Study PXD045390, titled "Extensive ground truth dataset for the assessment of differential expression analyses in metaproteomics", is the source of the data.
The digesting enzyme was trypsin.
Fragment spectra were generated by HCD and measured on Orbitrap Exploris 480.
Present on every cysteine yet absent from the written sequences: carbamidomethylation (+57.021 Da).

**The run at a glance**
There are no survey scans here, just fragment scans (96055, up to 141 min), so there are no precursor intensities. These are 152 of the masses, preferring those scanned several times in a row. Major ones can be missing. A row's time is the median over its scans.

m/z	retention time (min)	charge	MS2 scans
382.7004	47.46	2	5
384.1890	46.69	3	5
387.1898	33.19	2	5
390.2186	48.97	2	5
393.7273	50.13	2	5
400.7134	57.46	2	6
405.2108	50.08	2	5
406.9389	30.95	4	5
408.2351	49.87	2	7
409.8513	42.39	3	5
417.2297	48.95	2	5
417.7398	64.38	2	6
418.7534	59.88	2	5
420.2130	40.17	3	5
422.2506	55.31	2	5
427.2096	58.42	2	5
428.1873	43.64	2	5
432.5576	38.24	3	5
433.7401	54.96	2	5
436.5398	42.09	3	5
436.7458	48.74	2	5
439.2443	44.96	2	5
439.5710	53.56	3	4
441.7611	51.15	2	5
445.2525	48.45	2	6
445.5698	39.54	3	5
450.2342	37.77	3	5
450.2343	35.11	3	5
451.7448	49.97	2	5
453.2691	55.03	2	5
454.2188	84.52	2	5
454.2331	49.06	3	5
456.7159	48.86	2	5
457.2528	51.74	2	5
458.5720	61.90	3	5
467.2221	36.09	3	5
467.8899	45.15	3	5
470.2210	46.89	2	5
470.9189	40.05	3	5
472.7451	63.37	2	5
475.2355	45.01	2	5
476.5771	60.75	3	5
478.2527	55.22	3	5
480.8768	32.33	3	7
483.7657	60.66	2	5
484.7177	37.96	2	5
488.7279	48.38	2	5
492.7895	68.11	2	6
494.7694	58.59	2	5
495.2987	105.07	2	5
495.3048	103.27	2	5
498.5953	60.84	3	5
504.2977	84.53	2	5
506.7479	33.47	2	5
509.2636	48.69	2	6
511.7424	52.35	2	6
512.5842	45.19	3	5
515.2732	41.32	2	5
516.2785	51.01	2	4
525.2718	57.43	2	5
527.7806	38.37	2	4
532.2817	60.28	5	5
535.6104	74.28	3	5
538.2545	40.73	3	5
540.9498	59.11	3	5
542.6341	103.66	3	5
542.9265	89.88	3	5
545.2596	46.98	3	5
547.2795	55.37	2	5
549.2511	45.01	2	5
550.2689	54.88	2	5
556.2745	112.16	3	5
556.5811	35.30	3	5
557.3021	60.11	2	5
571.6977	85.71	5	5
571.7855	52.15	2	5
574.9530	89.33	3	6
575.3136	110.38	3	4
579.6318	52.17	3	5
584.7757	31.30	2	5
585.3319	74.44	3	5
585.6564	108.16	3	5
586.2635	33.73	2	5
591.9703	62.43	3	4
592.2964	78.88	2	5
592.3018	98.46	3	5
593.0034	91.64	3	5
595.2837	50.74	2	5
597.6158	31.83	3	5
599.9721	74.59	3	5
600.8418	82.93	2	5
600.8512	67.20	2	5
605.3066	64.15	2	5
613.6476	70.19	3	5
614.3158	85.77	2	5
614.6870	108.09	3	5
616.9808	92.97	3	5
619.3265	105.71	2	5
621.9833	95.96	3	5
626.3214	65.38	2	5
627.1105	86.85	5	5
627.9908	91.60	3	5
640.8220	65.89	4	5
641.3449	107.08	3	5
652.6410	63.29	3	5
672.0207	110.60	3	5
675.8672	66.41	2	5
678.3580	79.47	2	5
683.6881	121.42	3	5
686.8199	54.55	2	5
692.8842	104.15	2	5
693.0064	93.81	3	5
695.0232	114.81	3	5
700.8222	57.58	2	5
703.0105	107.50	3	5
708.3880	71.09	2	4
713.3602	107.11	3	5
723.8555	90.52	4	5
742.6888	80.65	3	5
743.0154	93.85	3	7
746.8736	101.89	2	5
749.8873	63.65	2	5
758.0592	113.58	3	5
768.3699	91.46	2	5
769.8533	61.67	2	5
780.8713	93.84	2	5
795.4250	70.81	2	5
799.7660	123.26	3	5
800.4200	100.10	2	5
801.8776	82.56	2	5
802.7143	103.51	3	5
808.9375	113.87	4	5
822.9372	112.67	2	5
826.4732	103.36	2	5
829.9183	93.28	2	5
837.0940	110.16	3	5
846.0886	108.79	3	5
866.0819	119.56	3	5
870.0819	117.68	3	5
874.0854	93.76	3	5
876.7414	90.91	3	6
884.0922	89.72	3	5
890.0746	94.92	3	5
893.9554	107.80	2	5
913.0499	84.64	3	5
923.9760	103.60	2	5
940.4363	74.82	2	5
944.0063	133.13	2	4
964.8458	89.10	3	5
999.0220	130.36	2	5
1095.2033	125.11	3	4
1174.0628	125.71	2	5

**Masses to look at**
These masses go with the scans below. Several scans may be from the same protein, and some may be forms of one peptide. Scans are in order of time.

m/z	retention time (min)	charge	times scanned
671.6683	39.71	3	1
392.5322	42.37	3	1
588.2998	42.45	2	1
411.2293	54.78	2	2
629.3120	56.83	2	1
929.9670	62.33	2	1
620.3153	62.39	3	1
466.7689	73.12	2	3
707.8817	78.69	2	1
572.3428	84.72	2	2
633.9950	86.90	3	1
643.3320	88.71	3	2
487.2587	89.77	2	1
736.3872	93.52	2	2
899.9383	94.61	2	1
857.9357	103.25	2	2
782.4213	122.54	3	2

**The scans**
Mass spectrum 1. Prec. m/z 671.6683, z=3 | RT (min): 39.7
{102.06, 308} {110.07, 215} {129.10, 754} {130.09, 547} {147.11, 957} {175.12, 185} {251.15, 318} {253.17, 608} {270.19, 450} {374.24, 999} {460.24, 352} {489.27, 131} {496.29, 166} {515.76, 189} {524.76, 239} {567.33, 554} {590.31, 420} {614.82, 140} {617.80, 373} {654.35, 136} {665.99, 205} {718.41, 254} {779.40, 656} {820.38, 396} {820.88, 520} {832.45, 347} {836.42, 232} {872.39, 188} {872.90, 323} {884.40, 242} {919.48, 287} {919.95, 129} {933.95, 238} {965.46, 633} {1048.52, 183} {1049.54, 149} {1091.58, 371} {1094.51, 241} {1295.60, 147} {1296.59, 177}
Peptide matches:
1. LRPEAPDGEESNKTDAGVK - 0.99
Source protein: Multifunctional fusion protein (secF, Q1MHL6, Rhizobium johnstonii)
Ions assigned: 374.24: y4; 147.11: y1; 129.10: y1-H2O; 779.40: b7; 965.46: b9; 253.17: b2-NH3; 567.33: b5; 130.09: y1-NH3; 820.88: b15^2+i; 270.19: b2; 590.31: y6; 820.38: b15^2; 617.80: y12^2; 460.24: y9^2; 832.45: y8; 872.90: y17^2+i; 102.06: E immonium; 919.48: y9; 718.41: y7; 884.40: b17^2; 1094.51: b10; 524.76: y10^2; 933.95: b18^2; 836.42: b8; 665.99: p-NH3^3; 515.76: y10-H2O^2; 872.39: y17^2; 175.12: b3-H2O^2; 1048.52: y10; 496.29: b4; 1295.60: b12; 489.27: y5

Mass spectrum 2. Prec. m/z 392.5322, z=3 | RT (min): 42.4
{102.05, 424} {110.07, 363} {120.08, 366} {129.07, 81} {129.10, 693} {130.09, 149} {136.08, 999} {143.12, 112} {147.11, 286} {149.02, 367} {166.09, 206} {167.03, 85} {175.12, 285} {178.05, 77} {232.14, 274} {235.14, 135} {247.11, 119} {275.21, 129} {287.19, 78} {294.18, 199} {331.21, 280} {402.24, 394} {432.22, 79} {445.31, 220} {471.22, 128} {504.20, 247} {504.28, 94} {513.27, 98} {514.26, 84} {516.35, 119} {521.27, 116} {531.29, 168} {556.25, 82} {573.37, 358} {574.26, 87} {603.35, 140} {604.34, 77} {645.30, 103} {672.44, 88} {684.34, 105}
Peptide matches:
1. TTHSFAEAVGR - 0.99
Source protein: Multifunctional fusion protein (secF, Q1MHL6, Rhizobium johnstonii)
Ions assigned: 102.05: E immonium; 402.24: y4; 120.08: F immonium; 110.07: H immonium; 175.12: y1; 331.21: y3; 232.14: y2; 531.29: y5; 645.30: b6; 513.27: y5-H2O; 574.26: b5; 514.26: y5-NH3; 556.25: b5-H2O
Likely also present: VM[Oxidation]EQVGAGIKK (3+, m/z 392.55): 147.11: y1; 247.11: b2; 275.21: y2; 445.31: y4; 516.35: y5; 573.37: y6; 672.44: y7

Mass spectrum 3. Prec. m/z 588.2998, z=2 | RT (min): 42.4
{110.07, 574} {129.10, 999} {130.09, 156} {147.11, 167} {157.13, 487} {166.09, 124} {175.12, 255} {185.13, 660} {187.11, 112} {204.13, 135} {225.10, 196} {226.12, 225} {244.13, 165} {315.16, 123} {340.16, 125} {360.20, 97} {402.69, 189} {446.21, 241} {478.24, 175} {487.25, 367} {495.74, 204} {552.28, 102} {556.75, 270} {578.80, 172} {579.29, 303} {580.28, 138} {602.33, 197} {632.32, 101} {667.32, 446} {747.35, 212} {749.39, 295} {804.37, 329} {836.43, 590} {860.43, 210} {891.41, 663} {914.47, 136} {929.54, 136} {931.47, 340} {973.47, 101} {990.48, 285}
Peptide matches:
1. DKALDAEVEGK via the M+1 peak - 0.90
2. TTHSFAEAVGR - 0.05
Different peptides fit this precursor.
Ions assigned (top candidate): 129.10: y1-H2O; 931.47: y9; 579.29: p-NH3^2; 226.12: b2-H2O; 747.35: y7; 860.43: y8; 578.80: p-H2O^2; 147.11: y1; 244.13: b2; 130.09: y1-NH3; 204.13: y2; 315.16: b3; 187.11: y2-NH3; 632.32: y6

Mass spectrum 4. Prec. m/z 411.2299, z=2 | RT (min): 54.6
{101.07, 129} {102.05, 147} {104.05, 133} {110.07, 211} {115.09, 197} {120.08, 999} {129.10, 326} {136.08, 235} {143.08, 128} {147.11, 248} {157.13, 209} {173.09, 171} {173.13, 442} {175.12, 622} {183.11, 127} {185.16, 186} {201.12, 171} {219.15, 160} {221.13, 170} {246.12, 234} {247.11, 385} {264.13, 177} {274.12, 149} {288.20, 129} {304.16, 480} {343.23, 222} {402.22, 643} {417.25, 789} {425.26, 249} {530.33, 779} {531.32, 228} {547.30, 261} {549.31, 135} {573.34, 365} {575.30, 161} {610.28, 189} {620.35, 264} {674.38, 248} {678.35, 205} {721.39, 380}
Peptide matches:
1. FTDAVIR - 0.80
Source protein: Uracil-DNA glycosylase (ung, Q1MD17, Rhizobium johnstonii), if the peptide is right
Ions assigned: 120.08: F immonium; 402.22: p-H2O^2; 175.12: y1; 573.34: y5; 674.38: y6; 221.13: a2; 288.20: y2

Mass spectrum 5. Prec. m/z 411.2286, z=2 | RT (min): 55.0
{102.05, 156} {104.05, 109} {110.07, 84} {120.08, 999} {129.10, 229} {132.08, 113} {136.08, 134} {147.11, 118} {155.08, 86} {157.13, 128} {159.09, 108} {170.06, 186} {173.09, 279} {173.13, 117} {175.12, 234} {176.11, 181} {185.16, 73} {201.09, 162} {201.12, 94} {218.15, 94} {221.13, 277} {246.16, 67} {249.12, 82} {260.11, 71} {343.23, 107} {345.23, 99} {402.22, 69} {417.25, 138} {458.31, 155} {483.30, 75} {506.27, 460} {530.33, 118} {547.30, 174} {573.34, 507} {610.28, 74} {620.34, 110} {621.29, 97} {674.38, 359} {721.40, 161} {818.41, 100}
Peptide matches:
1. FTDAVIR - 0.95
Source protein: Uracil-DNA glycosylase (ung, Q1MD17, Rhizobium johnstonii)
Ions assigned: 120.08: F immonium; 573.34: y5; 674.38: y6; 221.13: a2; 175.12: y1; 458.31: y4; 249.12: b2; 402.22: p-H2O^2

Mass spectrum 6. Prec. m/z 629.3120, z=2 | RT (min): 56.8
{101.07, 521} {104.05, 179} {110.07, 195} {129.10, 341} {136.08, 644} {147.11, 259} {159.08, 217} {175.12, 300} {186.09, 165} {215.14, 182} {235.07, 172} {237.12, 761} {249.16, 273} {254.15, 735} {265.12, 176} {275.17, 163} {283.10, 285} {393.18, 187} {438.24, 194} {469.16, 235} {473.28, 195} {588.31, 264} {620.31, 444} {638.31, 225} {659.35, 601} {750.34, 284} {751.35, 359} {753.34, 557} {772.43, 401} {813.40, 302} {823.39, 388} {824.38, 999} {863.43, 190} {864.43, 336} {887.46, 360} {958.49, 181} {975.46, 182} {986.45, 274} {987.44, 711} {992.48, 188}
Peptide matches:
1. QGNADIADLNAR - 0.99
Source protein: Multifunctional fusion protein (secF, Q1MHL6, Rhizobium johnstonii)
Ions assigned: 659.35: y6; 101.07: a1; 620.31: p-H2O^2; 772.43: y7; 887.46: y8; 175.12: y1; 283.10: b3-NH3; 588.31: y5; 469.16: b5-NH3; 473.28: y4; 958.49: y9; 186.09: b2

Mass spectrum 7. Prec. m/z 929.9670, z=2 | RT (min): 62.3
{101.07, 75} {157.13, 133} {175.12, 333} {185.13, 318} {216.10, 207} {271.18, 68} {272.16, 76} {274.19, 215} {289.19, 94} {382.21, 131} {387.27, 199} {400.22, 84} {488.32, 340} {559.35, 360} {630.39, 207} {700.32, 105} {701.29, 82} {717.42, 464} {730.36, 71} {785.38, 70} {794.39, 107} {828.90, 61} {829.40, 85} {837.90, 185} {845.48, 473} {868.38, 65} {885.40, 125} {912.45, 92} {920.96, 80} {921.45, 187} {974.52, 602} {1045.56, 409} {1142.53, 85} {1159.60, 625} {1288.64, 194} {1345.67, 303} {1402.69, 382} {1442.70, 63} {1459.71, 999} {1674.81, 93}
Peptide matches:
1. IASQGGGENAEQSAATLVR - 0.99
Source protein: Multifunctional fusion protein (secF, Q1MHL6, Rhizobium johnstonii)
Ions assigned: 1459.71: y15; 1159.60: y11; 974.52: y9; 845.48: y8; 717.42: y7; 1045.56: y10; 1402.69: y14; 559.35: y5; 488.32: y4; 175.12: y1; 185.13: b2; 1345.67: y13; 274.19: y2; 216.10: int. SQ; 630.39: y6; 387.27: y3; 1288.64: y12; 921.45: p-NH3^2; 837.90: y17^2; 157.13: a2; 382.21: b4-H2O; 885.40: b10; 794.39: y16^2; 700.32: b8; 1674.81: y17; 829.40: y17-H2O^2+i; 400.22: b4; 920.96: p-H2O^2; 272.16: b3; 101.07: Q immonium; 730.36: y15^2; 785.38: y16-H2O^2; 868.38: b10-NH3; 828.90: y17-H2O^2

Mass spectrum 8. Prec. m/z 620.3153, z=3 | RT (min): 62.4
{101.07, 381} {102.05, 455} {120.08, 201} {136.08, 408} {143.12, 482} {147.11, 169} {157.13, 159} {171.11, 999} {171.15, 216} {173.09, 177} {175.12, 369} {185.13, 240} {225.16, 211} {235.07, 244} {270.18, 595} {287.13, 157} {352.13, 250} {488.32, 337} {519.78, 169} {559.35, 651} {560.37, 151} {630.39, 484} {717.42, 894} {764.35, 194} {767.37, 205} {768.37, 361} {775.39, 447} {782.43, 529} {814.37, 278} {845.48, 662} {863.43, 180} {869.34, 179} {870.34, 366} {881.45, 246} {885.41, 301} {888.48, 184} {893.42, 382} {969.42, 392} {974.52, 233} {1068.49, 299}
The same neutral mass as scan 7, at another charge and at about the same time. The peaks in common include that scan's b10, y1, y4, y5, y6, y7, y8 and y9.
Peptide matches:
1. IASQGGGENAEQSAATLVR - 0.99
Source protein: Multifunctional fusion protein (secF, Q1MHL6, Rhizobium johnstonii)
Ions assigned: 717.42: y7; 845.48: y8; 559.35: y5; 630.39: y6; 102.05: E immonium; 101.07: Q immonium; 175.12: y1; 488.32: y4; 885.41: b10; 814.37: b9; 185.13: b2; 974.52: y9; 157.13: a2; 287.13: int. ASQ

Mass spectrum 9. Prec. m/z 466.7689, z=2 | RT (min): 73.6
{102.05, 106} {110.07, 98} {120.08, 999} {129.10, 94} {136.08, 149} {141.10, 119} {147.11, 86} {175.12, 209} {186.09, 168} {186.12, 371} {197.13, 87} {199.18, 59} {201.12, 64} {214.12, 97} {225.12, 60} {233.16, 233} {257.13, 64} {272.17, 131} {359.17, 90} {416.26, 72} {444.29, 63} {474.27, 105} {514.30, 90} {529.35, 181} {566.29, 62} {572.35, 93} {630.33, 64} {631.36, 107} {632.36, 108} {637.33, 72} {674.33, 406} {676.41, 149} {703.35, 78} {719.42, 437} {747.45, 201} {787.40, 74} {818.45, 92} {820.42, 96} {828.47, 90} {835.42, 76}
Peptide matches:
1. ANAFLQLR - 0.99
Source protein: Uracil-DNA glycosylase (ung, Q1MD17, Rhizobium johnstonii)
Ions assigned: 120.08: F immonium; 175.12: y1; 747.45: y6; 529.35: y4; 186.09: b2; 676.41: y5; 416.26: y3; 257.13: b3

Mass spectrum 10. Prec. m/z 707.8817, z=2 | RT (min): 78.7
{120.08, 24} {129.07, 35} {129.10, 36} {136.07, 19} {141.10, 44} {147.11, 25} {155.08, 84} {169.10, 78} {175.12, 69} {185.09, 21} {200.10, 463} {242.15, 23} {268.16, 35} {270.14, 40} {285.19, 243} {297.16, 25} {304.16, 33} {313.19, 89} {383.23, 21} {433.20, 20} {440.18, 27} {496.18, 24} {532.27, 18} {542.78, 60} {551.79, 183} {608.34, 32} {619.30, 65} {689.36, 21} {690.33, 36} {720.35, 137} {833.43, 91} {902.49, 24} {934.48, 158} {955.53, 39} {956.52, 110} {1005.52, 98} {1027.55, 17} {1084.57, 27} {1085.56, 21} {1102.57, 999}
Peptide matches:
1. AGALPATLTSVEER - 0.99
Source protein: Multifunctional fusion protein (secF, Q1MHL6, Rhizobium johnstonii)
Ions assigned: 1102.57: y10; 200.10: b3; 285.19: a4; 551.79: y10^2; 934.48: y8; 720.35: y6; 1005.52: y9; 833.43: y7; 313.19: b4; 169.10: int. PA; 175.12: y1; 619.30: y5; 542.78: y10-H2O^2; 141.10: int. PA-CO; 270.14: int. PAT; 129.07: b2; 304.16: y2; 608.34: y11^2; 242.15: int. GAL; 383.23: int. LPAT; 433.20: y3; 532.27: y4

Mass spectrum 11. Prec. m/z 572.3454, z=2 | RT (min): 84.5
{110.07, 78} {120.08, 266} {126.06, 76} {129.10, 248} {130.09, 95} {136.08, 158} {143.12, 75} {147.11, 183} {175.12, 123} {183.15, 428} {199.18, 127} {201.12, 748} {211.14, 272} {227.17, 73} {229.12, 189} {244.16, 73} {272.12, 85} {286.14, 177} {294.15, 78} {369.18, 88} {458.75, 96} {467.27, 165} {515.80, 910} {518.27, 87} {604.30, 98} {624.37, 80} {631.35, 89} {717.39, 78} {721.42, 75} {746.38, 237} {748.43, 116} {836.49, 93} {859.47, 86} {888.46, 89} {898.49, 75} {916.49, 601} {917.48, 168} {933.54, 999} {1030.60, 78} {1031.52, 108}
Peptide matches:
1. IPPSLVNIYK - 0.99
Source protein: Uracil-DNA glycosylase (ung, Q1MD17, Rhizobium johnstonii)
Ions assigned: 933.54: y8; 515.80: y9^2; 201.12: int. SL; 183.15: a2; 211.14: b2; 129.10: y1-H2O; 147.11: y1; 467.27: y8^2; 136.08: Y immonium; 130.09: y1-NH3; 836.49: y7; 624.37: int. PSLVNI; 1030.60: y9; 721.42: b7
Likely also present: DLGLDIHSFK (2+, m/z 572.80): 229.12: b2; 286.14: b3; 518.27: y4; 631.35: y5; 746.38: y6; 859.47: y7; 916.49: y8

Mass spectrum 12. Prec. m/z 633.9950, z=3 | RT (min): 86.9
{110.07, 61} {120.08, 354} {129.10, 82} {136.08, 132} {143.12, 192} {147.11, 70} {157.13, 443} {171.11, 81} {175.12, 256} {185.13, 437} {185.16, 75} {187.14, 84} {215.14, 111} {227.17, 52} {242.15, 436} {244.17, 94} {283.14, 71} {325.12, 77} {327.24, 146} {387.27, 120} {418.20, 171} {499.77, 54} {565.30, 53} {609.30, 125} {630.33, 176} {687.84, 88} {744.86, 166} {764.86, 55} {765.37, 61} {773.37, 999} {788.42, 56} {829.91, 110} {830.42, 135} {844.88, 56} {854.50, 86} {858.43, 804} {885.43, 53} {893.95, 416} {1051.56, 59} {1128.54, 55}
Peptide matches:
1. IAGLGNDNFLVRPDGADR - 0.99
Source protein: Multifunctional fusion protein (secF, Q1MHL6, Rhizobium johnstonii)
Ions assigned: 773.37: y14^2; 858.43: y16^2; 157.13: a2; 185.13: b2; 242.15: b3; 893.95: y17^2; 120.08: F immonium; 175.12: y1; 143.12: int. GL-CO; 630.33: y11^2; 418.20: y4; 744.86: y13^2; 830.42: y15^2+i; 829.91: y15^2; 687.84: y12^2; 171.11: int. GL; 764.86: y14-NH3^2; 499.77: y9^2; 885.43: y17-NH3^2

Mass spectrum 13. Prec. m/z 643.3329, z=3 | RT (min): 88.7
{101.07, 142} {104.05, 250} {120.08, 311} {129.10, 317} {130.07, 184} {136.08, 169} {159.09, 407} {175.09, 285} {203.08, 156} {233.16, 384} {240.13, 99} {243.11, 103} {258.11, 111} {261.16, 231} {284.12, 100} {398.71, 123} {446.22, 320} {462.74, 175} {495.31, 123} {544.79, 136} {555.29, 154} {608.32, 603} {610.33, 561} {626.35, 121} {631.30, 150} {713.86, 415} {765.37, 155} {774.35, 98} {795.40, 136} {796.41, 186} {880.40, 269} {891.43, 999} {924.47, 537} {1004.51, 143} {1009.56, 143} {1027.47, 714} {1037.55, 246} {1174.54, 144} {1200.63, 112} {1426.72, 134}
Peptide matches:
1. GRAPIDWQLPADPHGAQV - 0.90
Source protein: Uracil-DNA glycosylase (ung, Q1MD17, Rhizobium johnstonii)
Ions assigned: 891.43: y9; 608.32: y6; 610.33: b6; 924.47: b8; 159.09: W immonium; 446.22: y9^2; 1037.55: b9; 796.41: b7; 462.74: b8^2; 765.37: y14-NH3^2; 1004.51: y10; 1009.56: a9; 101.07: Q immonium; 495.31: b5; 398.71: b7^2; 284.12: int. PAD

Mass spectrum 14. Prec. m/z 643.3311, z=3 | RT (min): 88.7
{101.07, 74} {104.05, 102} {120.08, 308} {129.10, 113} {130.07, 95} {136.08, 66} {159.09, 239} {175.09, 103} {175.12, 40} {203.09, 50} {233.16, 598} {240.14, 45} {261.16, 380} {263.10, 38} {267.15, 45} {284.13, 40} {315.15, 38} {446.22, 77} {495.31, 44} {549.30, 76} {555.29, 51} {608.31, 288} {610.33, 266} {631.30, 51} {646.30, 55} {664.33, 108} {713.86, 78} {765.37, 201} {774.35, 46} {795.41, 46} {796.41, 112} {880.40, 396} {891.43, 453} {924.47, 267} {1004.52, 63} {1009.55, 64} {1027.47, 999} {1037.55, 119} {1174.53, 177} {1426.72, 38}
The same precursor as scan 13 and at about the same time. The peaks in common include scan 13's b6, b7, b8, b9, y6, y9, y9^2 and y10.
Peptide matches:
1. GRAPIDWQLPADPHGAQV - 0.90
Source protein: Uracil-DNA glycosylase (ung, Q1MD17, Rhizobium johnstonii)
Ions assigned: 891.43: y9; 608.31: y6; 924.47: b8; 610.33: b6; 159.09: W immonium; 765.37: y14-NH3^2; 1037.55: b9; 796.41: b7; 446.22: y9^2; 101.07: Q immonium; 1004.52: y10; 495.31: b5; 284.13: int. PAD
Likely also present: IFFDTDSSSIR (2+, m/z 644.31): 175.12: y1; 261.16: b2; 549.30: y5; 664.33: y6; 880.40: y8; 1027.47: y9; 1174.53: y10

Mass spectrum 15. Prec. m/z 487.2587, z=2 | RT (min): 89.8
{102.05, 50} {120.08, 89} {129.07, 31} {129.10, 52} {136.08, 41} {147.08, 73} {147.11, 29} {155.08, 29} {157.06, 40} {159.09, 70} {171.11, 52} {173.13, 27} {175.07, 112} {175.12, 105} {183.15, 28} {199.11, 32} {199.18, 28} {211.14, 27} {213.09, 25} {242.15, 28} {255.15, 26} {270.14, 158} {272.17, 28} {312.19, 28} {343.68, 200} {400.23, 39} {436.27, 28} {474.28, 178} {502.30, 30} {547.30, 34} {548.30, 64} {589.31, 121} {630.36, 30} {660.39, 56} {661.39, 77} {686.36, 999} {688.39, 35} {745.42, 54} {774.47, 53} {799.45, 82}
Peptide matches:
1. SSLPDWLR - 0.99
Source protein: Multifunctional fusion protein (secF, Q1MHL6, Rhizobium johnstonii)
Ions assigned: 686.36: y5; 343.68: y5^2; 474.28: y3; 270.14: b3-H2O; 589.31: y4; 175.07: b2; 175.12: y1; 799.45: y6; 147.08: a2; 159.09: W immonium; 157.06: b2-H2O; 400.23: y6^2; 183.15: int. LP-CO; 211.14: int. LP; 213.09: int. PD

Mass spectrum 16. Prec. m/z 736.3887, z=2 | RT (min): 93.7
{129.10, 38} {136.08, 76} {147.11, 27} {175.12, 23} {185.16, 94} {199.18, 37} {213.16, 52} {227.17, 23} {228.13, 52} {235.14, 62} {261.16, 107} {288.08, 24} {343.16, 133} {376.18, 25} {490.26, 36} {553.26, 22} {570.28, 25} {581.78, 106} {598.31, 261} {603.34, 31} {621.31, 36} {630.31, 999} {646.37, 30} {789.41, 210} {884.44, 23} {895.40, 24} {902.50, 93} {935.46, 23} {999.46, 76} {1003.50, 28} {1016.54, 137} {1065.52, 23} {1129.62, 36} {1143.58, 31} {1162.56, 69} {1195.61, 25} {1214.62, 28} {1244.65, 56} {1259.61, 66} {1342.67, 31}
Peptide matches:
1. LNDLNLGEISVER - 0.99
Source protein: Multifunctional fusion protein (secF, Q1MHL6, Rhizobium johnstonii)
Ions assigned: 789.41: y7; 1016.54: y9; 343.16: b3; 902.50: y8; 1244.65: y11; 228.13: b2; 490.26: y4; 1129.62: y10; 603.34: y5; 570.28: b5; 175.12: y1; 553.26: b5-NH3
Likely also present: LVPPGIMM[Oxidation]QIDGGK (2+, m/z 736.39): 147.11: y1; 213.16: b2; 261.16: y3; 376.18: y4; 895.40: y8; 1162.56: y11; 1259.61: y12

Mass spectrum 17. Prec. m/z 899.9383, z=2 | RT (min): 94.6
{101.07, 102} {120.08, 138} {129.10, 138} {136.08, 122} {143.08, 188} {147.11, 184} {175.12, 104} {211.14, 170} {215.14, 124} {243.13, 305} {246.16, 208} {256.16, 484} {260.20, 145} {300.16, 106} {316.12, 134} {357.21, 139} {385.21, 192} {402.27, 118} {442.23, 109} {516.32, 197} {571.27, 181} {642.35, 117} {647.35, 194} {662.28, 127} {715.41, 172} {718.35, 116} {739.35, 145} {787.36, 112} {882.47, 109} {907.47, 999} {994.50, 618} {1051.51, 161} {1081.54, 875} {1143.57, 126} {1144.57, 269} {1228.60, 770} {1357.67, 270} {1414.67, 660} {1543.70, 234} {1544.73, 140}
Peptide matches:
1. AALEGEFSSPYMQQLK - 0.99
Source protein: Uracil-DNA glycosylase (ung, Q1MD17, Rhizobium johnstonii)
Ions assigned: 907.47: y7; 1081.54: y9; 1228.60: y10; 1414.67: y12; 994.50: y8; 256.16: b3; 243.13: int. LE; 1543.70: y13; 516.32: y4; 647.35: y5; 385.21: b4; 143.08: b2; 147.11: y1; 571.27: b6; 260.20: y2; 357.21: a4; 120.08: F immonium; 129.10: y1-H2O; 316.12: int. EGE; 215.14: int. LE-CO; 136.08: Y immonium; 718.35: b7; 787.36: b8-H2O; 442.23: b5; 300.16: int. LEG; 101.07: Q immonium

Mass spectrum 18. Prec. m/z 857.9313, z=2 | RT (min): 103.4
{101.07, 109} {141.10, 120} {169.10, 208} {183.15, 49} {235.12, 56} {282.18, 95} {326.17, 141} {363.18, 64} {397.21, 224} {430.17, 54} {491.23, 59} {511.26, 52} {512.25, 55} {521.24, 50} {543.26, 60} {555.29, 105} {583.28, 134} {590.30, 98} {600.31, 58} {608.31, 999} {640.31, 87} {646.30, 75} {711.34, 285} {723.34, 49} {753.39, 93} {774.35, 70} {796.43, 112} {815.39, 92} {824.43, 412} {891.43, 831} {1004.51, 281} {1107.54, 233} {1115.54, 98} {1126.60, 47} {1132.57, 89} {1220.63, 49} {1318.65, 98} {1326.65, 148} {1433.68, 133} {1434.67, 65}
Compared with scan 14, this peptide measures about 213.12 Da lighter. Recurring here: scan 14's y6, y9 and y10. Shifted by that mass: scan 14's b5 to 282.18 (b3 here), b6 to 397.21 (b4 here), b7 to 583.28 (b5 here), b8 to 711.34 (b6 here), b9 to 824.43 (b7 here).
Peptide matches:
1. APIDWQLPADPHGAQV - 0.99
Source protein: Uracil-DNA glycosylase (ung, Q1MD17, Rhizobium johnstonii)
Ions assigned: 608.31: y6; 891.43: y9; 824.43: b7; 711.34: b6; 1004.51: y10; 1107.54: b10; 397.21: b4; 169.10: b2; 326.17: int. PID; 583.28: b5; 1433.68: y13; 141.10: a2; 796.43: a7; 101.07: Q immonium; 555.29: a5; 1115.54: y11-NH3; 1318.65: y12; 282.18: b3; 753.39: int. PIDWQL; 1132.57: y11; 640.31: int. PIDWQ; 363.18: int. PHGA; 543.26: int. IDWQ; 491.23: int. PHGAQ; 235.12: int. PH; 512.25: int. PIDW; 430.17: int. DWQ; 723.34: y7

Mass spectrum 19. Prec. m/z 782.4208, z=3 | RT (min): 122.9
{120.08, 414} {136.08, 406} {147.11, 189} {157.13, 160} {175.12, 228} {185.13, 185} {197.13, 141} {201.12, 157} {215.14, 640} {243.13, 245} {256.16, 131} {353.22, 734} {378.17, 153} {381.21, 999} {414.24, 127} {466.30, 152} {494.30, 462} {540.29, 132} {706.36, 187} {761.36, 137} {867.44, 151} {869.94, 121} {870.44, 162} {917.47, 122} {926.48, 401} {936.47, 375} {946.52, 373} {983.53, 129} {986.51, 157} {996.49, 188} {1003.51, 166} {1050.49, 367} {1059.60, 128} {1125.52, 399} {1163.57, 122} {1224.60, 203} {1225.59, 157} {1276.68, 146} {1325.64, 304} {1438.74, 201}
Peptide matches:
1. [Gln->pyro-Glu]-QGVLLLNSVLTVEEGQAAAHQGK - 0.99
Source protein: Uracil-DNA glycosylase (ung, Q1MD17, Rhizobium johnstonii)
Ions assigned: 381.21: b4; 353.22: a4; 494.30: b5; 926.48: y18^2; 1125.52: y11; 1325.64: y13; 1224.60: y12; 1438.74: y14; 147.11: y1; 996.49: y10; 870.44: y17^2+i; 466.30: a5; 867.44: y9; 540.29: y5; 414.24: int. LNSV; 917.47: y18-H2O^2; 869.94: y17^2

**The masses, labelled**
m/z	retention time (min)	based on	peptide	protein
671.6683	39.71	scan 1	LRPEAPDGEESNKTDAGVK	secF
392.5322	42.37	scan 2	TTHSFAEAVGR	secF
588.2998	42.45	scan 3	DKALDAEVEGK via the M+1 peak	-
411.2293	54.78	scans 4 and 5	FTDAVIR	ung
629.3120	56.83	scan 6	QGNADIADLNAR	secF
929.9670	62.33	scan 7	IASQGGGENAEQSAATLVR	secF
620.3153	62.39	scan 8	IASQGGGENAEQSAATLVR	secF
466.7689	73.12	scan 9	ANAFLQLR	ung
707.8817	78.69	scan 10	AGALPATLTSVEER	secF
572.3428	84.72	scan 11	IPPSLVNIYK	ung
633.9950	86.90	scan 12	IAGLGNDNFLVRPDGADR	secF
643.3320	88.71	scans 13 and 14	GRAPIDWQLPADPHGAQV	ung
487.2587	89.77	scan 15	SSLPDWLR	secF
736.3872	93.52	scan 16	LNDLNLGEISVER	secF
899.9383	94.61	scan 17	AALEGEFSSPYMQQLK	ung
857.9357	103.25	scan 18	APIDWQLPADPHGAQV	ung
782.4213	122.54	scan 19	[Gln->pyro-Glu]-QGVLLLNSVLTVEEGQAAAHQGK	ung

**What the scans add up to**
- Scans 1, 2, 6, 7, 8, 10, 12, 15 and 16: 8 peptides of Multifunctional fusion protein (secF, Q1MHL6, Rhizobium johnstonii). These scans cover residues 34-41, 168-185, 341-354, 448-458, 588-612, 623-641 and 823-841 of its 846 residues.
- Scans 5, 9, 11, 13, 14, 17, 18 and 19: 7 peptides of Uracil-DNA glycosylase (ung, Q1MD17, Rhizobium johnstonii). These scans cover residues 14-29, 90-99, 121-143, 148-154 and 210-235 of its 235 residues. Scan 4 may belong here too.